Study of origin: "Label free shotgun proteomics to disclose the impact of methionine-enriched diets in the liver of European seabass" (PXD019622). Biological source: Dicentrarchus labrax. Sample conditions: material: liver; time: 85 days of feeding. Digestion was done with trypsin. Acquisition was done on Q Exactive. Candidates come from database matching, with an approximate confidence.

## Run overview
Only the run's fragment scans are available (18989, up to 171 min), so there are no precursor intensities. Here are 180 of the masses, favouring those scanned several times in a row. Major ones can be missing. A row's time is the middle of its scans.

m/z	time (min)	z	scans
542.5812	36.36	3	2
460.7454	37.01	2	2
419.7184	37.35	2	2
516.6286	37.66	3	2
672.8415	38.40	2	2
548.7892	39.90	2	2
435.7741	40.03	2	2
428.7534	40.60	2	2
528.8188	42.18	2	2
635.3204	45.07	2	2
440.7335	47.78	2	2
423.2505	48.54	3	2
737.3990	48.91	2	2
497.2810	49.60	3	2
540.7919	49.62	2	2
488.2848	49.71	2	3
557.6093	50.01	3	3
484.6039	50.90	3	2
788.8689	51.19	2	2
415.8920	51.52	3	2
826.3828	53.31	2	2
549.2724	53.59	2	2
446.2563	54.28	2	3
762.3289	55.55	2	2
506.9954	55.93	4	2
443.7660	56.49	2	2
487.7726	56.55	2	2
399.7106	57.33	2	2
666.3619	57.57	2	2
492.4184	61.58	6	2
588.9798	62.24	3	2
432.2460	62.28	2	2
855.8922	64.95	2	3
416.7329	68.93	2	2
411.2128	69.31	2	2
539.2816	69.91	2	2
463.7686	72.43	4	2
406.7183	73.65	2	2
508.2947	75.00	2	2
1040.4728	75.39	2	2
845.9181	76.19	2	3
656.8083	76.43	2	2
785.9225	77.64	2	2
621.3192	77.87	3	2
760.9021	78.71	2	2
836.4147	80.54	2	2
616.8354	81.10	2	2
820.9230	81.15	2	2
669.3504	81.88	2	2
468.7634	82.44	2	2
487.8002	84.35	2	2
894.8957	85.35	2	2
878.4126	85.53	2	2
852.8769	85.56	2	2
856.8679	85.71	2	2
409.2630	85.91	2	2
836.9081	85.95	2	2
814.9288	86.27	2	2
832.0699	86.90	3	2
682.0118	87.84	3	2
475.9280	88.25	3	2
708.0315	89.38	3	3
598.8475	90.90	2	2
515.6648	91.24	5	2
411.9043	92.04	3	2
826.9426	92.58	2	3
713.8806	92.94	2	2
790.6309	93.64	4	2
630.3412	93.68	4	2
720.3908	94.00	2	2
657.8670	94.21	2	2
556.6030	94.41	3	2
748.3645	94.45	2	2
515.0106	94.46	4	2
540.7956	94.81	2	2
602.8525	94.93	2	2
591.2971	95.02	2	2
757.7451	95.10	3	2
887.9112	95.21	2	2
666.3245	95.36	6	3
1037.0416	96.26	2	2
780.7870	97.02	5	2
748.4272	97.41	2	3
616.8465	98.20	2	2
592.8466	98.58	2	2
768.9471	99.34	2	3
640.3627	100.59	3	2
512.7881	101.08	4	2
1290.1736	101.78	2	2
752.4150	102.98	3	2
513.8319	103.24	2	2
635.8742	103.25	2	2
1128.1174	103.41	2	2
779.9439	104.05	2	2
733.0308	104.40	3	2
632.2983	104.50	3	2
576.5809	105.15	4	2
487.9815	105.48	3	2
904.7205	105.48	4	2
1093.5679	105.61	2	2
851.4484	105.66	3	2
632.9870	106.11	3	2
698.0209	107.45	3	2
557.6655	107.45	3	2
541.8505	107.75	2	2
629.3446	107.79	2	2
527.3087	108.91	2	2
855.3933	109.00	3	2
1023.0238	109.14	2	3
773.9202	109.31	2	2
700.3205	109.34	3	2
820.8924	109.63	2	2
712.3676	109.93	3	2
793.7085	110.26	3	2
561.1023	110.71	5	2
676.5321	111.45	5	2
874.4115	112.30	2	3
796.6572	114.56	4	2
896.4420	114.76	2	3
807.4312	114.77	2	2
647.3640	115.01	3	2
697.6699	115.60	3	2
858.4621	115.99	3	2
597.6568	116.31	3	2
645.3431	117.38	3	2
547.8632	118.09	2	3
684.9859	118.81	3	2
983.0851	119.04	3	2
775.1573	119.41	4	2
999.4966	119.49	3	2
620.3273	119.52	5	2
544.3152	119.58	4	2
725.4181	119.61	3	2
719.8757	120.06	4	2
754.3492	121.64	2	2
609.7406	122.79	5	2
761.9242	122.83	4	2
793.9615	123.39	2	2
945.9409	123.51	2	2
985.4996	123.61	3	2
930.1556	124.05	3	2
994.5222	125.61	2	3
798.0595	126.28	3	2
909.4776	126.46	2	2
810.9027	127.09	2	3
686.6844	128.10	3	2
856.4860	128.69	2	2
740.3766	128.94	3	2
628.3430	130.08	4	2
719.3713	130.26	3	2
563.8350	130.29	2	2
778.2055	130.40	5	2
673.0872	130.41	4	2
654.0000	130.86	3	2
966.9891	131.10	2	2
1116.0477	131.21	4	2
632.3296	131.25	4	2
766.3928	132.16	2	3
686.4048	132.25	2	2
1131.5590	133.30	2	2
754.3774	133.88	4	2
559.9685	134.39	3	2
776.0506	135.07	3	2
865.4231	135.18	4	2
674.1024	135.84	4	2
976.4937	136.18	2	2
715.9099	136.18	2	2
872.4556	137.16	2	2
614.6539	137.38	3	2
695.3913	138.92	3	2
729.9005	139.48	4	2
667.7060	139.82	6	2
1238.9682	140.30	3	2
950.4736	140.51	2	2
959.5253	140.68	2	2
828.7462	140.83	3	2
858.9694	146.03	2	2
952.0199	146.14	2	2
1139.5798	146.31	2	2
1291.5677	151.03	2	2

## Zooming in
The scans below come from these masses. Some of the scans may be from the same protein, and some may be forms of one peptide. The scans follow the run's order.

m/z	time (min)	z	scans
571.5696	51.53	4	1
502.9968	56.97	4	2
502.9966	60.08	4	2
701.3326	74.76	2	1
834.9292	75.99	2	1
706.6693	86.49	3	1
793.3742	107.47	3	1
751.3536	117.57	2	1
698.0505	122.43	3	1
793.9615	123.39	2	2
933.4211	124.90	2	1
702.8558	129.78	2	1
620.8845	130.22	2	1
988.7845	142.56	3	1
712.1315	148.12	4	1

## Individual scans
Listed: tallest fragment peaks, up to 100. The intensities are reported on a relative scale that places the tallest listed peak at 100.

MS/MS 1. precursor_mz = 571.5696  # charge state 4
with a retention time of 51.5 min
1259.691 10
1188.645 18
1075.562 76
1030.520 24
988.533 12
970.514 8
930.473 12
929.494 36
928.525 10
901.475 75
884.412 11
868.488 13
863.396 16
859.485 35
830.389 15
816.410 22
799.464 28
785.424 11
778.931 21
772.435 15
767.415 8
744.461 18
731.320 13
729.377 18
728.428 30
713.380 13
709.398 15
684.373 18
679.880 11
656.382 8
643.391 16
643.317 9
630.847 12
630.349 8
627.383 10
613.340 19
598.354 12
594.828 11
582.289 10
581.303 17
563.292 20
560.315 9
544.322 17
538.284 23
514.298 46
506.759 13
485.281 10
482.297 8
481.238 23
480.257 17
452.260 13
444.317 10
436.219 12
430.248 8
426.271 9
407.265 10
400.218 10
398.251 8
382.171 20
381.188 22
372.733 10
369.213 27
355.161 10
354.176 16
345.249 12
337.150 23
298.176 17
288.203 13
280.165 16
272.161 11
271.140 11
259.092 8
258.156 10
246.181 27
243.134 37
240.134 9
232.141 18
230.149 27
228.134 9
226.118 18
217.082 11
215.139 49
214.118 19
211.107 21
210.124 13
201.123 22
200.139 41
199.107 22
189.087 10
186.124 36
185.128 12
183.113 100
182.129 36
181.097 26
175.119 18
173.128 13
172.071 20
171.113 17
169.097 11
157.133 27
Matches: unassigned

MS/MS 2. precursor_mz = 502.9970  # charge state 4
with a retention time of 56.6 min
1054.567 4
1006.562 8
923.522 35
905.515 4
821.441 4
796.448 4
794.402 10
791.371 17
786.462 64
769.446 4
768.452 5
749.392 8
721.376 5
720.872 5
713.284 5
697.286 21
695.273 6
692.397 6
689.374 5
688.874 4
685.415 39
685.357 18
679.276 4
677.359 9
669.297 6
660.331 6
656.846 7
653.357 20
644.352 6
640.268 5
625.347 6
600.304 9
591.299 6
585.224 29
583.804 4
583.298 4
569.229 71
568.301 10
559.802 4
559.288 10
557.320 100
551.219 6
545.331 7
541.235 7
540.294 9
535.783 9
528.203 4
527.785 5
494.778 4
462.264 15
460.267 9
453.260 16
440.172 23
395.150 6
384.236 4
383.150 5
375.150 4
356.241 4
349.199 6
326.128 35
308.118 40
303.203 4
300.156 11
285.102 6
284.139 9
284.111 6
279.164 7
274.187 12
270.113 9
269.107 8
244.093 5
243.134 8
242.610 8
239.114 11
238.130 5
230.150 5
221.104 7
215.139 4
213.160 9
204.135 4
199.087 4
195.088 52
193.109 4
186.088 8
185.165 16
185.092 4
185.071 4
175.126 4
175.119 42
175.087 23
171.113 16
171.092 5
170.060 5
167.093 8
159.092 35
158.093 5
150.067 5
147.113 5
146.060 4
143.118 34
Matches:
* HGMWGAGLEM[Oxidation]HTKPWVR	near certain, 99%
Identified fragments:
ion	m/z
internal GL-CO	143.118
y1-NH3	158.093
immonium W	159.092
a2	167.093
internal GL	171.113
y1	175.119
b2	195.088
internal LE-CO	215.139
internal HT-H2O	221.104
internal TK	230.150
internal HT	239.114
internal LE	243.134
y2	274.187
y4 2+	279.164
internal PW	284.139
internal M[Oxidation]H	285.102
internal GLE	300.156
b3-H2O	308.118
b3	326.128
internal GMW	375.150
y7-H2O 2+	453.260
y3	460.267
y7 2+	462.264
y8 2+	535.783
y4-NH3	540.294
a5	541.235
b5-H2O	551.219
y4	557.320
y9-CH4SO 2+	568.301
b5	569.229
y9-H2O 2+	591.299
y9 2+	600.304
b6	640.268
y11-CH4SO 2+	653.357
y10 2+	656.846
a7	669.297
b7-H2O	679.276
y11 2+	685.357
y5	685.415
y12-CH4SO 2+	688.874
y12-CH4SO 2+ isotope	689.374
b7	697.286
y12 2+	720.872
y12 2+ isotope	721.376
y13 2+	749.392
y6-H2O	768.452
y6	786.462
y7-H2O	905.515
y7	923.522
y8-CH4SO	1006.562
Another precursor seems to contribute: ANEFLEVGK, charge 2, m/z 503.76; its peaks: y1 147.113, b2 186.088, y2 204.135, y3 303.203, y5 545.331, y6 692.397, y7 821.441

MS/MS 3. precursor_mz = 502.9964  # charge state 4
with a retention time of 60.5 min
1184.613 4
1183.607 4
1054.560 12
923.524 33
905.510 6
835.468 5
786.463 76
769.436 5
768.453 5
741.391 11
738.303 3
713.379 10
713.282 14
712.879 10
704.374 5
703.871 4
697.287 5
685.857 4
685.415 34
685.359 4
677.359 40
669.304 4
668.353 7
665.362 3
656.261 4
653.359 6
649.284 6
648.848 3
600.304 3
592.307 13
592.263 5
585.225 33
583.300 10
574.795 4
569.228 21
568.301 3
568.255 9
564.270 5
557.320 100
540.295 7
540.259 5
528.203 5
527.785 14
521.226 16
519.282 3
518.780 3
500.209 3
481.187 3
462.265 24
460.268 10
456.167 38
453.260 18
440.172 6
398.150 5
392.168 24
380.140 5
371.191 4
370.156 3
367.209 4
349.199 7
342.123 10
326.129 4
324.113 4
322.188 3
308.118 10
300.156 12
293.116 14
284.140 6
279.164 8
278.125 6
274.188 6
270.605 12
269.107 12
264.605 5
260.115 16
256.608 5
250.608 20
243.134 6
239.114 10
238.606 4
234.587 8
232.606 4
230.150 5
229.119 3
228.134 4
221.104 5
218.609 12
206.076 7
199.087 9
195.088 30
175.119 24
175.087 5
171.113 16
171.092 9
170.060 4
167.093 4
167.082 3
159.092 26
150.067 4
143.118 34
Same precursor as scan 2, but 4 min later. A modification may sit on another residue here, which would move the fragments between the two sites. The peaks in common include that scan's y2, y3, y4, y4 2+, y5, y6, y7 and y7 2+.
Matches:
* HGM[Oxidation]WGAGLEMHTKPWVR	near certain, 98%
Identified fragments:
ion	m/z
internal GL-CO	143.118
immonium W	159.092
a2	167.093
internal GL	171.113
y1	175.119
b2	195.088
internal HT-H2O	221.104
internal TK	230.150
internal HT	239.114
internal LE	243.134
b4 2+	264.605
internal MH	269.107
y2	274.188
b3-CH4SO	278.125
y4 2+	279.164
internal PW	284.140
b5 2+	293.116
internal GLE	300.156
b3-H2O	324.113
b3	342.123
internal HTK-H2O	349.199
internal HTK	367.209
internal MHT	370.156
internal AGLE	371.191
internal EMH-H2O	380.140
internal EMH	398.150
y7-H2O 2+	453.260
y3	460.268
y7 2+	462.265
a4	500.209
y8-H2O 2+	518.780
y8-H2O 2+ isotope	519.282
b5-CH4SO	521.226
y8 2+	527.785
b4	528.203
y4-NH3	540.295
y4	557.320
y9-H2O 2+	583.300
b5	585.225
b6-CH4SO	592.263
y9 2+	592.307
y10 2+	648.848
b7-CH4SO	649.284
b6	656.261
y11-H2O 2+	668.353
y11 2+	677.359
y5	685.415
y12-H2O 2+	703.871
y12-H2O 2+ isotope	704.374
y12 2+	712.879
b7	713.282
y12 2+ isotope	713.379
y13 2+	741.391
y6-H2O	768.453
y6-NH3	769.436
y6	786.463
y7-H2O	905.510
y7	923.524
y8	1054.560
y9	1183.607
y9 isotope	1184.613

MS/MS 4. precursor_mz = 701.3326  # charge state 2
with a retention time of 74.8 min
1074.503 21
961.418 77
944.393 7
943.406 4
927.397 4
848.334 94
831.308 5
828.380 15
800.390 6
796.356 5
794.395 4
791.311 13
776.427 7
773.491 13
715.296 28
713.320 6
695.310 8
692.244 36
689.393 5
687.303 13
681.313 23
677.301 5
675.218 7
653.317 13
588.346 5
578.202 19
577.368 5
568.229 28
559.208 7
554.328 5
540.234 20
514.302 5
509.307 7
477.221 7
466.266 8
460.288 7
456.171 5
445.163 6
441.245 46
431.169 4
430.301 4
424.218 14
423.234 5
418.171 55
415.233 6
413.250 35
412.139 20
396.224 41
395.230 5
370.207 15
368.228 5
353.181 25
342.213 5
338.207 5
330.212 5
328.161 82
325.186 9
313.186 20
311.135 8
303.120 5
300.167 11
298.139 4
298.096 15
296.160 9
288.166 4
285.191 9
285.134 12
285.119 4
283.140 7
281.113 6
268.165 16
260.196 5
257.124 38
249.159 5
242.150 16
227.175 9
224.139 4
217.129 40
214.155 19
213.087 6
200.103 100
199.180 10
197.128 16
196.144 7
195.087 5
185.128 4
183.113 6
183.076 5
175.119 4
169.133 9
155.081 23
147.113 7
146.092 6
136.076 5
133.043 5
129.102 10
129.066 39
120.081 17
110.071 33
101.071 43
Matches:
* AGAQIIGVNC[Carbamidomethyl]HFD	near certain, 99%
Identified fragments:
ion	m/z
a2	101.071
immonium H	110.071
immonium F	120.081
b2	129.066
immonium C(cam)	133.043
internal II-CO	199.180
b3	200.103
internal QI-CO	214.155
internal II	227.175
internal QI	242.150
internal GAQ	257.124
y2	281.113
internal HF	285.134
internal C[Carbamidomethyl]H	298.096
a4	300.167
b4-NH3	311.135
internal AQI	313.186
b4	328.161
internal GAQI	370.207
internal NC[Carbamidomethyl]H	412.139
a5	413.250
y3	418.171
b5-H2O	423.234
b5-NH3	424.218
internal GVNC[Carbamidomethyl]	431.169
b5	441.245
internal C[Carbamidomethyl]HF	445.163
b6	554.328
internal NC[Carbamidomethyl]HF	559.208
y4	578.202
y5-NH3	675.218
y5	692.244
y6	791.311
y7-NH3	831.308
y7	848.334
y8-H2O	943.406
y8-NH3	944.393
y8	961.418
y9	1074.503

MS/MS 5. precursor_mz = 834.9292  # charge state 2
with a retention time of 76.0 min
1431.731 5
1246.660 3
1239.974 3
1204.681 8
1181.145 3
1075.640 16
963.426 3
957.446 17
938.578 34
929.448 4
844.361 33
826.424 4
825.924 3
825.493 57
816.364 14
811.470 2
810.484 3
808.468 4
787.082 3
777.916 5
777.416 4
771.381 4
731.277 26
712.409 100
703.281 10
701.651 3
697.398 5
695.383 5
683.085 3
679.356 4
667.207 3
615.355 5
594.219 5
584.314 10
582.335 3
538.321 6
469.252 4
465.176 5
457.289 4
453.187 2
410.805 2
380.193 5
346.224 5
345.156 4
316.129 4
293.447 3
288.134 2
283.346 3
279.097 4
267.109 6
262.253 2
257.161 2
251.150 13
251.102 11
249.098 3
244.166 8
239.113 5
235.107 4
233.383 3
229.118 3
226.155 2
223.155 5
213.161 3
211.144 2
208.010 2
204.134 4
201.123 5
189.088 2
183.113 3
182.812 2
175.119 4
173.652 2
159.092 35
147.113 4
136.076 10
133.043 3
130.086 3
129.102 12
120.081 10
Matches:
* DYWEHLLPASGRPK	near certain, 99%
Identified fragments:
ion	m/z
y1-H2O	129.102
y1-NH3	130.086
immonium Y	136.076
y1	147.113
immonium W	159.092
internal LP	211.144
internal HL-CO	223.155
y2-H2O	226.155
internal EH-CO	239.113
y2	244.166
internal EH-H2O	249.098
a2	251.102
internal HL	251.150
internal EH	267.109
b2	279.097
internal WE-CO	288.134
internal WE	316.129
internal EHL	380.193
internal WEH	453.187
y4	457.289
b3	465.176
internal PASGR	469.252
y10 2+	538.321
b4	594.219
y6	615.355
y7-NH3	695.383
a5	703.281
y7	712.409
b5	731.277
y13 2+	777.416
y13 2+ isotope	777.916
y8-NH3	808.468
a6	816.364
y8	825.493
p-H2O 2+	825.924
p-H2O 2+ isotope	826.424
b6	844.361
a7	929.448
y9	938.578
b7	957.446
y10	1075.640
y11	1204.681

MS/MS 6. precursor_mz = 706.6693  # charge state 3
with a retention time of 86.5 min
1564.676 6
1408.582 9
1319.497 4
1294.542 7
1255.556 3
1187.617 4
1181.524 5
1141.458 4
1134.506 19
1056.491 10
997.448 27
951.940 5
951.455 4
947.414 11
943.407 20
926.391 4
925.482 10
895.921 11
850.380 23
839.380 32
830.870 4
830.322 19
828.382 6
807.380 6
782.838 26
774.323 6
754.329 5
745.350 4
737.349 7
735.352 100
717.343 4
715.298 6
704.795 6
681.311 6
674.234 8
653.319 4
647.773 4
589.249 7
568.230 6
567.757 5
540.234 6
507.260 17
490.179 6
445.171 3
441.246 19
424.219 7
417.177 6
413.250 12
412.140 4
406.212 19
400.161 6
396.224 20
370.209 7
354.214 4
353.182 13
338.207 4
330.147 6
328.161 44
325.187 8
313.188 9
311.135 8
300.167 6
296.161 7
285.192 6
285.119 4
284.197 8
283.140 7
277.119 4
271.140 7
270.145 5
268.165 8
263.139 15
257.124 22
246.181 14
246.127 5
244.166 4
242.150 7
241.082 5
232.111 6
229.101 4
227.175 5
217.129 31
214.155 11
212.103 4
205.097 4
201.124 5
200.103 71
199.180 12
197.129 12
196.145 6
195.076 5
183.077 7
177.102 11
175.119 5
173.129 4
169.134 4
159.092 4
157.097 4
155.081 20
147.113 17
Compared with scan 4, the neutral mass is about 716.34 Da heavier. Shared peaks include that scan's b3, b4 and b5. Shifted by that mass: scan 4's y2 to 997.448 (y8 here), y3 to 1134.506 (y9 here), y4 to 1294.542 (y10 here), y5 to 1408.582 (y11 here), y7 to 1564.676 (y13 here).
Matches:
* AGAQIIGVNC[Carbamidomethyl]HFDPMTC[Carbamidomethyl]VK	near certain, 99%
Identified fragments:
ion	m/z
y1	147.113
internal GV	157.097
internal II-CO	199.180
b3	200.103
internal QI-CO	214.155
internal II	227.175
internal PM	229.101
internal QI	242.150
y2	246.181
internal GAQ	257.124
internal GVN	271.140
internal IIG	284.197
a4	300.167
b4-NH3	311.135
internal AQI	313.188
b4	328.161
internal PMT	330.147
internal GAQI	370.209
internal HFD	400.161
y3	406.212
internal NC[Carbamidomethyl]H	412.140
a5	413.250
y7-NH3 2+	417.177
b5-NH3	424.219
b5	441.246
internal PMTC[Carbamidomethyl]	490.179
y4	507.260
y9 2+	567.757
internal PMTC[Carbamidomethyl]V	589.249
y10 2+	647.773
y11 2+	704.795
y6-H2O	717.343
y6	735.352
y12 2+	754.329
y13-NH3 2+	774.323
y13 2+	782.838
y14-NH3 2+	830.870
y14 2+	839.380
y7	850.380
y15 2+	895.921
y8	997.448
y9	1134.506
y10	1294.542
y11	1408.582
y13	1564.676

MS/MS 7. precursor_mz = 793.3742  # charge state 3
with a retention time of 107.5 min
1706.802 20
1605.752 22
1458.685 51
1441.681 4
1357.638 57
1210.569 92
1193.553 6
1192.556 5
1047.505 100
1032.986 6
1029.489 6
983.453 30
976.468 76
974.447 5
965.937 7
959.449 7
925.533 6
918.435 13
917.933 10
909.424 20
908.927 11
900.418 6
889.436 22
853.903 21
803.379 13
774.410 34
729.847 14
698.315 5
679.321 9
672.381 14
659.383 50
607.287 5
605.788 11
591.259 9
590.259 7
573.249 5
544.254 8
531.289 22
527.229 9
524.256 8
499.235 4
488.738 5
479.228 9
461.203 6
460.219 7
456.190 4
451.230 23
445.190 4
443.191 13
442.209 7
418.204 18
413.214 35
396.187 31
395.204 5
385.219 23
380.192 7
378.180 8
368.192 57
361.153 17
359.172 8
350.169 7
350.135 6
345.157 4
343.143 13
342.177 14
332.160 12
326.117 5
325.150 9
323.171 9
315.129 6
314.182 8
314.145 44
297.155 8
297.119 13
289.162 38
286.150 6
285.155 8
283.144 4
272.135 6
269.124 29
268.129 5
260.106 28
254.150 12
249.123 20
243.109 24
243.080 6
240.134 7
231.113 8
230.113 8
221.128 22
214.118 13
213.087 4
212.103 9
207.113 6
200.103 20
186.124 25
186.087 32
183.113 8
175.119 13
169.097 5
Matches:
* AGANVMQTFTFYASDDKLENR	near certain, 99%
Identified fragments:
ion	m/z
y1	175.119
internal AN	186.087
internal NV-CO	186.124
b3	200.103
internal QT-H2O	212.103
internal NV	214.118
internal TF-CO	221.128
internal QT	230.113
internal TF-H2O	231.113
internal GAN	243.109
internal TF	249.123
internal MQ	260.106
y2-NH3	272.135
internal ANV	285.155
a4	286.150
y2	289.162
b4-NH3	297.119
b4	314.145
internal TFT-H2O	332.160
internal GANV	342.177
internal MQT-H2O	343.143
internal NVM	345.157
internal TFT	350.169
internal VMQ	359.172
internal MQT	361.153
a5	385.219
b5-H2O	395.204
b5-NH3	396.187
b5	413.214
y3	418.204
internal VMQT	460.219
y8 2+	488.738
y9 2+	524.256
b6-NH3	527.229
y4	531.289
b6	544.254
y10 2+	605.788
y5	659.383
y11 2+	679.321
y12 2+	729.847
y6	774.410
y13 2+	803.379
y14 2+	853.903
y7	889.436
y15-H2O 2+	908.927
y15-NH3 2+	909.424
y15 2+	917.933
y15 2+ isotope	918.435
y8-NH3	959.449
y16-H2O 2+	974.447
y8	976.468
y16 2+	983.453
y9-H2O	1029.489
y17 2+	1032.986
y9	1047.505
y10-H2O	1192.556
y10-H2O isotope	1193.553
y10	1210.569
y11	1357.638
y12	1458.685
y13	1605.752
y14	1706.802

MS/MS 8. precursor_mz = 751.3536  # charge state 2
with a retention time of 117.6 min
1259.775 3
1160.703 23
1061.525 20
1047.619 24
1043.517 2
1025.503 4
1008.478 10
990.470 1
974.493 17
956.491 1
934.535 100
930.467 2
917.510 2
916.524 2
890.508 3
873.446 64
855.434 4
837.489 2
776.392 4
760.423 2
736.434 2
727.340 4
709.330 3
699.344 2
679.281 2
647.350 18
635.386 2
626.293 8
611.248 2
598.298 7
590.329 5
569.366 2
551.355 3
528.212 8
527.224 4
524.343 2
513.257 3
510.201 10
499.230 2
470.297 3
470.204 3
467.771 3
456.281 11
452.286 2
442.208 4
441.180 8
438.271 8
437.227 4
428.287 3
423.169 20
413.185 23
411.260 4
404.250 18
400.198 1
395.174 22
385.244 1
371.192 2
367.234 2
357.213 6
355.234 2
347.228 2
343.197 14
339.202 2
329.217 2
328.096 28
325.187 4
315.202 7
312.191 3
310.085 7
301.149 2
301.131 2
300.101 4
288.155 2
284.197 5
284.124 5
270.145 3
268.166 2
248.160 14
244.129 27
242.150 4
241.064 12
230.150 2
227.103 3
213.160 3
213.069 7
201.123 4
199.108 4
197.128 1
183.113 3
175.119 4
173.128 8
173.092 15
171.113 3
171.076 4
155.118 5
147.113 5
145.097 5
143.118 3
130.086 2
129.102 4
Matches:
* C[Pyro-carbamidomethyl]PSLSTPEGWGVTK	likely, 75%
Identified fragments:
ion	m/z
y1-H2O	129.102
y1-NH3	130.086
y1	147.113
a2	213.069
y2-H2O	230.150
b2	241.064
y2	248.160
internal SLS-H2O	270.145
internal PEG	284.124
internal SLS	288.155
a3	300.101
internal GWG	301.131
b3-H2O	310.085
b3	328.096
y3-H2O	329.217
y3	347.228
internal GWGV	400.198
y4	404.250
a4	413.185
b4-H2O	423.169
y8 2+	437.227
b4	441.180
internal PEGW	470.204
b5-H2O	510.201
internal PEGWG	527.224
b5	528.212
y5	590.329
b6-H2O	611.248
internal PEGWGV	626.293
y6	647.350
y7	776.392
y8-H2O	855.434
y8	873.446
y9-H2O	956.491
y9	974.493
y10-H2O	1043.517
y10	1061.525

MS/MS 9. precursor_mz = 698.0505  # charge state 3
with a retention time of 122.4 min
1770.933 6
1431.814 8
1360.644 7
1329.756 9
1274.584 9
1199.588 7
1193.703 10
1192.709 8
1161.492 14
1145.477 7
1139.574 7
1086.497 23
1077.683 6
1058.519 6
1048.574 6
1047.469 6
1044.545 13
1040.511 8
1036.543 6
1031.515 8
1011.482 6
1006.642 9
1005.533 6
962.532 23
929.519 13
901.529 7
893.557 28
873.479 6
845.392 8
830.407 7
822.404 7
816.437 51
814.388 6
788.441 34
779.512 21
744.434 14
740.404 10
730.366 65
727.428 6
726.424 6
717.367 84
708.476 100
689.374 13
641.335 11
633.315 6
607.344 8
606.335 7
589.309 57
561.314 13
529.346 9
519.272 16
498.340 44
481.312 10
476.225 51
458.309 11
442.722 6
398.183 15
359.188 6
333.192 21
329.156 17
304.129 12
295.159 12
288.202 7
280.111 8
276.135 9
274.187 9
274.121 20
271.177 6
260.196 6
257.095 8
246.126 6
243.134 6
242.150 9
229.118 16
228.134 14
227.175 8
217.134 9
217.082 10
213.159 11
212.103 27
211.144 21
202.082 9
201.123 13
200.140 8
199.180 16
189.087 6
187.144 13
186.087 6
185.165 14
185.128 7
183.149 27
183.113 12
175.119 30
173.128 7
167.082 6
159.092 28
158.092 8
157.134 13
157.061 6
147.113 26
Matches:
* IC[Carbamidomethyl]FQITHDALNAPLPILR	near certain, 99%
Identified fragments:
ion	m/z
y1-NH3	158.092
y1	175.119
a2	246.126
y2-NH3	271.177
b2	274.121
y2	288.202
y4-NH3	481.312
y4	498.340
y6	708.476
y7	779.512
y8	893.557
y9	1006.642
y10	1077.683
b9	1086.497
y11	1192.709
y11 isotope	1193.703
b10	1199.588
y12	1329.756
Another precursor seems to contribute: RGDFIQVLDNSDPNWWK, charge 3, m/z 697.34; its peaks: y1 147.113, b3 329.156, y2 333.192, b4 476.225, y3 519.272, b5 589.309, y4 633.315, b6 717.367, y5 730.366, b7 816.437, y6 845.392, b8 929.519, b9 1044.545, y9 1161.492, y10 1274.584, b12 1360.644

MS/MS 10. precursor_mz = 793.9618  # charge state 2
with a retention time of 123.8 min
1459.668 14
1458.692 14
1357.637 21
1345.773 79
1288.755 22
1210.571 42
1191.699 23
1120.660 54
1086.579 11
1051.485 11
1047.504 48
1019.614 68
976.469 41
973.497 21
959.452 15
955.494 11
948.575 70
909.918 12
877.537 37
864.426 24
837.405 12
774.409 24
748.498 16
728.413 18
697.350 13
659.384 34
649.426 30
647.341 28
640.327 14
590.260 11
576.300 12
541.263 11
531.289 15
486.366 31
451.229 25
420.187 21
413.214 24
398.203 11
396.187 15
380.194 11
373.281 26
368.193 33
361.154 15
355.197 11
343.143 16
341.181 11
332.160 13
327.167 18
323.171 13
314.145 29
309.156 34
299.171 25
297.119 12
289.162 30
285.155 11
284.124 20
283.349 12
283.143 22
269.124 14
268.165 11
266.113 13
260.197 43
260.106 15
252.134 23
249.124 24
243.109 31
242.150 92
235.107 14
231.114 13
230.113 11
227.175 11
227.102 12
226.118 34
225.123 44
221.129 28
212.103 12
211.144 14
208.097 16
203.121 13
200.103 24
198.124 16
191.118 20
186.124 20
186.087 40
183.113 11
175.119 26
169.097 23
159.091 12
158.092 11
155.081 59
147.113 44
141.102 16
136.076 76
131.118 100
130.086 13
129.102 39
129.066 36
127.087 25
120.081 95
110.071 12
Matches:
* LQGPATAAEVYLILK	near certain, 99%
Identified fragments:
ion	m/z
y1-H2O	129.102
y1-NH3	130.086
immonium Y	136.076
y1	147.113
b2-NH3	225.123
internal GPA	226.118
b2	242.150
y2	260.197
internal QGP	283.143
b3	299.171
internal GPAT	327.167
internal PATA	341.181
y3	373.281
y4	486.366
internal PATAAE	541.263
y5	649.426
y14-H2O 2+	728.413
y6	748.498
y7	877.537
y8	948.575
y9	1019.614
y10	1120.660
y11	1191.699
y12	1288.755
y13	1345.773
Another precursor seems to contribute: AGANVMQTFTFYASDDKLENR, charge 3, m/z 793.37; its peaks: b2 129.066, y1 175.119, b3 200.103, y2 289.162, b4 314.145, b5 413.214, y4 531.289, y5 659.384, y6 774.409, y8 976.469, y9 1047.504, y10 1210.571, y11 1357.637, y12 1458.692

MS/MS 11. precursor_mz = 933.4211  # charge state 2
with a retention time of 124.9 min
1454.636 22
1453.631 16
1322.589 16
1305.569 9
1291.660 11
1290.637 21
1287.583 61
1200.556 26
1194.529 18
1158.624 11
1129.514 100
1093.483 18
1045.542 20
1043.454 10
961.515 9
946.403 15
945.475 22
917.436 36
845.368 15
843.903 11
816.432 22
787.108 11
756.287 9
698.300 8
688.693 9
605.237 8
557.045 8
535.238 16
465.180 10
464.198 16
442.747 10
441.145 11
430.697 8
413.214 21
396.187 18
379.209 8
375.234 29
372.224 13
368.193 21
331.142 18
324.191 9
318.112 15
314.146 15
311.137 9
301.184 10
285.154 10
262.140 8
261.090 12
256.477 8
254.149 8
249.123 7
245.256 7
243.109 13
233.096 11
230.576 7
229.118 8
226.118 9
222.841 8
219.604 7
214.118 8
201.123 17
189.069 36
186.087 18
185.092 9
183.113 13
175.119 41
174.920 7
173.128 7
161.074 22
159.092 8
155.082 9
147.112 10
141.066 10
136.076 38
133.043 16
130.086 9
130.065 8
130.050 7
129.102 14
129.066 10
Relative to scan 7, the neutral mass is about 512.27 Da lighter. The peaks in common include scan 7's b4 and b5. Moved by the same mass: scan 7's y5 to 147.112 (y1 here), y6 to 262.140 (y2 here), y8 to 464.198 (y4 here), y9 to 535.238 (y5 here), y10 to 698.300 (y6 here).
Matches:
* AGANVMQTFTFYASDDK	near certain, 99%
Identified fragments:
ion	m/z
b2	129.066
y1-H2O	129.102
y1-NH3	130.086
immonium Y	136.076
y1	147.112
internal GAN	243.109
y2	262.140
internal ANV	285.154
b4	314.146
b5-NH3	396.187
b5	413.214
y4	464.198
y5	535.238
y6	698.300
y7	845.368
y9	1093.483
y10	1194.529
y11-NH3	1305.569
y11	1322.589
y12	1453.631
y12 isotope	1454.636

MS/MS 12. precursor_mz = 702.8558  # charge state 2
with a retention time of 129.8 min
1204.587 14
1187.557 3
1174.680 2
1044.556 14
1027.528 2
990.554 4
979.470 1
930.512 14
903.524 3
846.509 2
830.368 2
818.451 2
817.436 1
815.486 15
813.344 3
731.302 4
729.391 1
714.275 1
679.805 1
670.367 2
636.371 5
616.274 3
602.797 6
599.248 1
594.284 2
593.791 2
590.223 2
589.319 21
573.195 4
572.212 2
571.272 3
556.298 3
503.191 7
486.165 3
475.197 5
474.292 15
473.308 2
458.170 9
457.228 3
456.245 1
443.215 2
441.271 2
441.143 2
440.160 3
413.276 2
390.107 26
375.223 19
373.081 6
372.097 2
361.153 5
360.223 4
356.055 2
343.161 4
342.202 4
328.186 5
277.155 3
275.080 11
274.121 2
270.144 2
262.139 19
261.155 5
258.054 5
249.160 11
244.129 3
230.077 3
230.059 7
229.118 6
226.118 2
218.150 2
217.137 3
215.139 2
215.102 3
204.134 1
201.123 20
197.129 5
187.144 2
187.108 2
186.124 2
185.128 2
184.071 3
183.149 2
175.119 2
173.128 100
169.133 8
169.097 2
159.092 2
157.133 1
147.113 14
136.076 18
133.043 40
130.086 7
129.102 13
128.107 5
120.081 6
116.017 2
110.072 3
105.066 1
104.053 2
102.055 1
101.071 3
Matches:
* SIC[Carbamidomethyl]NDILDVLDK	near certain, 99%
Identified fragments:
ion	m/z
y1-H2O	129.102
y1-NH3	130.086
immonium C(cam)	133.043
y1	147.113
a2	173.128
internal DV-CO	187.108
b2	201.123
internal DV	215.102
internal DI	229.118
internal ND	230.077
y2-H2O	244.129
y2	262.139
internal IC[Carbamidomethyl]	274.121
internal C[Carbamidomethyl]N	275.080
internal LDV	328.186
internal DIL	342.202
internal NDI	343.161
b3	361.153
y3	375.223
internal C[Carbamidomethyl]ND	390.107
internal ILDV	441.271
internal DVLD	443.215
internal NDIL	456.245
internal DILD	457.228
b4-NH3	458.170
y4	474.292
b4	475.197
internal IC[Carbamidomethyl]ND	503.191
b5-H2O	572.212
b5-NH3	573.195
y5	589.319
b5	590.223
y10-H2O 2+	593.791
y10-NH3 2+	594.284
y10 2+	602.797
y7	815.486
y8	930.512
y9-NH3	1027.528
y9	1044.556
y10-NH3	1187.557
y10	1204.587

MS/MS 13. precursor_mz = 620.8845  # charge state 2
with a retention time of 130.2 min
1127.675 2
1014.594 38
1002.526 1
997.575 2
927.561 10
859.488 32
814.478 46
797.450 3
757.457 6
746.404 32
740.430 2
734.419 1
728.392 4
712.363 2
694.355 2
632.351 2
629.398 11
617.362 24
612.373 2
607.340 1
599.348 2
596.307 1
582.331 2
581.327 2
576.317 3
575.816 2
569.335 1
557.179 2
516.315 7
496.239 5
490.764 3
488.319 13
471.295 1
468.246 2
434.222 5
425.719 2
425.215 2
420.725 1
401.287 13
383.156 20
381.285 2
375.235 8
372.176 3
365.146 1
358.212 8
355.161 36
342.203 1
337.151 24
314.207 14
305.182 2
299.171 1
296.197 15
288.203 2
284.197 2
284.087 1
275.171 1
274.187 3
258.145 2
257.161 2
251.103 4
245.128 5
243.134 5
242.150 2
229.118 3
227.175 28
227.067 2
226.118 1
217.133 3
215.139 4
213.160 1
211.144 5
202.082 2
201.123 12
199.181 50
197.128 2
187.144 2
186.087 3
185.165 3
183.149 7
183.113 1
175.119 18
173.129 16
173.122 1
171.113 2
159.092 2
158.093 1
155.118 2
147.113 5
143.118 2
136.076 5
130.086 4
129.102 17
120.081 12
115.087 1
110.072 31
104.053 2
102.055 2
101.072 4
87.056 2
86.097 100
Matches:
* LLSLGQLDLLR	near certain, 99%
Identified fragments:
ion	m/z
immonium L/I	86.097
immonium Q	101.072
internal LG-CO	143.118
y1-NH3	158.093
internal LG	171.113
internal LS-CO	173.129
y1	175.119
internal LS-H2O	183.113
internal GQ	186.087
a2	199.181
internal LS	201.123
b2	227.175
internal LD	229.118
internal QL	242.150
internal SLG	258.145
y2	288.203
b3-H2O	296.197
internal LGQ	299.171
b3	314.207
internal LDL	342.203
y3	401.287
y4	516.315
b6	612.373
y5	629.398
y6-NH3	740.430
y6	757.457
y7-NH3	797.450
y7	814.478
y8	927.561
y9-NH3	997.575
y9	1014.594
y10	1127.675

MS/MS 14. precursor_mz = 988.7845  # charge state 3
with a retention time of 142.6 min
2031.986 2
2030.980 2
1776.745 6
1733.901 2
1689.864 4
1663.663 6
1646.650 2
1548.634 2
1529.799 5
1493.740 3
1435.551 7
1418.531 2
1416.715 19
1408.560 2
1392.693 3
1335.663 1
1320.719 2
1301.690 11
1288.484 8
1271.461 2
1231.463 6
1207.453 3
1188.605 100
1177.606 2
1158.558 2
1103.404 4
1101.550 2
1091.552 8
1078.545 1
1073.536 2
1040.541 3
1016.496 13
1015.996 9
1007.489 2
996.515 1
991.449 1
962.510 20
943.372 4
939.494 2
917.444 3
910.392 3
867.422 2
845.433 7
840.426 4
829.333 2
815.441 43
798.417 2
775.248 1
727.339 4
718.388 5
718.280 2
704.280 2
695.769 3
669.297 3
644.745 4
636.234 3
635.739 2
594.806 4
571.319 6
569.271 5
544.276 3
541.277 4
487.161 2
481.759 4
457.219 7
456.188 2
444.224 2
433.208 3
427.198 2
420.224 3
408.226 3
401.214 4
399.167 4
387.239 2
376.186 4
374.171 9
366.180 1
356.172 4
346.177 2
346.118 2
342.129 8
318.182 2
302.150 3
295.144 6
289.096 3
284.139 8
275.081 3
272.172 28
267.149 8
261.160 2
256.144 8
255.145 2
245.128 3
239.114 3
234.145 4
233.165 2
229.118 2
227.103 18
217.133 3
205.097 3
Matches:
* AFHTPDC[Carbamidomethyl]NC[Carbamidomethyl]QGFIDLPEFPFGLEPR	near certain, 99%
Identified fragments:
ion	m/z
internal GF	205.097
internal FP-CO	217.133
internal PE	227.103
internal ID	229.118
internal FI-CO	233.165
internal HT	239.114
internal FP	245.128
y2-NH3	255.145
internal FI	261.160
y2	272.172
internal C[Carbamidomethyl]N	275.081
internal C[Carbamidomethyl]Q	289.096
internal PFG	302.150
internal GFI	318.182
internal C[Carbamidomethyl]QG	346.118
b3	356.172
internal PEF	374.171
internal FID	376.186
y3	401.214
y7 2+	408.226
internal GFID	433.208
b4	457.219
y8 2+	481.759
internal PDC[Carbamidomethyl]N	487.161
internal PFGLE	544.276
y5	571.319
y10 2+	594.806
b11-H2O 2+	635.739
b11-NH3 2+	636.234
b11 2+	644.745
b6	669.297
b12 2+	718.280
y6	718.388
internal PDC[Carbamidomethyl]NC[Carbamidomethyl]Q	775.248
y7-NH3	798.417
y7	815.441
b7	829.333
b8	943.372
y8	962.510
y9-H2O	1073.536
y9	1091.552
b9	1103.404
y10	1188.605
b10	1231.463
b11-NH3	1271.461
b11	1288.484
y11	1301.690
y12	1416.715
b12-NH3	1418.531
b12	1435.551
y13	1529.799
b13	1548.634
b14-NH3	1646.650
b14	1663.663
y15	1733.901
b15	1776.745

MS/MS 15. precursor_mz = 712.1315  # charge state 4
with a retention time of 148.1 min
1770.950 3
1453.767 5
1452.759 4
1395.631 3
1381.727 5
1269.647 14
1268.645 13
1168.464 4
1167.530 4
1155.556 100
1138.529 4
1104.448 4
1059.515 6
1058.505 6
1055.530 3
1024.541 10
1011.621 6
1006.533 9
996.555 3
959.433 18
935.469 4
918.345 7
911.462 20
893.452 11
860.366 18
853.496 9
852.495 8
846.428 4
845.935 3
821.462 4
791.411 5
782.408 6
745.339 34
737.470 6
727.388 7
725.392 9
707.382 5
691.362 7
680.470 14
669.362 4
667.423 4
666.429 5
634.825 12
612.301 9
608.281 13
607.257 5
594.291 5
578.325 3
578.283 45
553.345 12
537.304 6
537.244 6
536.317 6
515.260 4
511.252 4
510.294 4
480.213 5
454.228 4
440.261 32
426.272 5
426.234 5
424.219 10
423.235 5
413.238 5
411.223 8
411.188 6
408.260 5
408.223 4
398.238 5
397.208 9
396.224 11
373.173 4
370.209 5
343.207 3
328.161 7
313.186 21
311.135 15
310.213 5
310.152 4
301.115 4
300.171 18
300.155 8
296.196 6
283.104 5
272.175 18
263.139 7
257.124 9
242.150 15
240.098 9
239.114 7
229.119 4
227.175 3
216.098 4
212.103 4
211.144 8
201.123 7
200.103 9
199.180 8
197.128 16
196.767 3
Matches:
* LWTGGPIADILQQALLPVVDHATC[Carbamidomethyl]TR	near certain, 99%
Identified fragments:
ion	m/z
internal PV	197.128
internal IL-CO	199.180
internal QA	200.103
internal DI-CO	201.123
internal PI	211.144
internal GGP	212.103
internal TGG	216.098
internal IL	227.175
internal DI	229.119
internal LQ	242.150
internal QQ	257.124
a2	272.175
internal PVV	296.196
internal IAD	300.155
b2	300.171
internal HAT	310.152
internal LPV	310.213
internal QAL	313.186
internal QQA	328.161
internal LQQ	370.209
y6 2+	373.173
internal PIAD	397.208
internal PVVD	411.223
internal IADI	413.238
internal QALL	426.272
internal PIADI	510.294
b5	515.260
y4	537.244
y10 2+	578.283
y5	608.281
y11 2+	634.825
y12 2+	691.362
b7-H2O	707.382
b7	725.392
y6	745.339
y14-NH3 2+	782.408
y15-H2O 2+	845.935
y15-NH3 2+	846.428
y7	860.366
b9-H2O	893.452
b9	911.462
y8	959.433
a10	996.555
b10-H2O	1006.533
b10	1024.541
y9	1058.505
y9 isotope	1059.515
y10-NH3	1138.529
y10	1155.556
y11	1268.645
y11 isotope	1269.647
y12	1381.727
y13	1452.759
y13 isotope	1453.767

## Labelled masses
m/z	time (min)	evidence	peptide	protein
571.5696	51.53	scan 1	no label	-
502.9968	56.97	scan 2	HGMWGAGLEM[Oxidation]HTKPWVR	Hcy-binding domain-containing protein (A0A8C4IDY6)
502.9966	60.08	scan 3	HGM[Oxidation]WGAGLEMHTKPWVR	Hcy-binding domain-containing protein (A0A8C4IDY6)
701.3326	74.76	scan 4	AGAQIIGVNC[Carbamidomethyl]HFD	Hcy-binding domain-containing protein (A0A8C4IDY6)
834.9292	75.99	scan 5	DYWEHLLPASGRPK	Hcy-binding domain-containing protein (A0A8C4IDY6)
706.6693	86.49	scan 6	AGAQIIGVNC[Carbamidomethyl]HFDPMTC[Carbamidomethyl]VK	Hcy-binding domain-containing protein (A0A8C4IDY6)
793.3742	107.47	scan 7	AGANVMQTFTFYASDDKLENR	Hcy-binding domain-containing protein (A0A8C4IDY6)
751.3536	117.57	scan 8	C[Pyro-carbamidomethyl]PSLSTPEGWGVTK (uncertain)	Hcy-binding domain-containing protein (A0A8C4IDY6), if the peptide is right
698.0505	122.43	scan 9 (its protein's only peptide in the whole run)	IC[Carbamidomethyl]FQITHDALNAPLPILR	zzef1 (rests on one peptide)
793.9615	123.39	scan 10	LQGPATAAEVYLILK	Glycerol-3-phosphate dehydrogenase [NAD(+)] (A0A8C4IJD5)
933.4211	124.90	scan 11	AGANVMQTFTFYASDDK	Hcy-binding domain-containing protein (A0A8C4IDY6)
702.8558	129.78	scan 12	SIC[Carbamidomethyl]NDILDVLDK	14-3-3 protein epsilon (A0A8C4E4C8)
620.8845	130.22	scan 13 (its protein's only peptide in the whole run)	LLSLGQLDLLR	polr3f (rests on one peptide)
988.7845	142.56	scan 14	AFHTPDC[Carbamidomethyl]NC[Carbamidomethyl]QGFIDLPEFPFGLEPR	Hcy-binding domain-containing protein (A0A8C4IDY6)
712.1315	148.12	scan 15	LWTGGPIADILQQALLPVVDHATC[Carbamidomethyl]TR	pancreatic elastase II (A0A8C4GJ09)

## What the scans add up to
- Scans 2, 3, 4, 5, 6, 7, 11 and 14: 7 peptides of Hcy-binding domain-containing protein (A0A8C4IDY6). These scans cover residues 61-81, 201-219, 243-267, 321-337 and 343-356 of its 401 residues. Scan 8 may belong here too.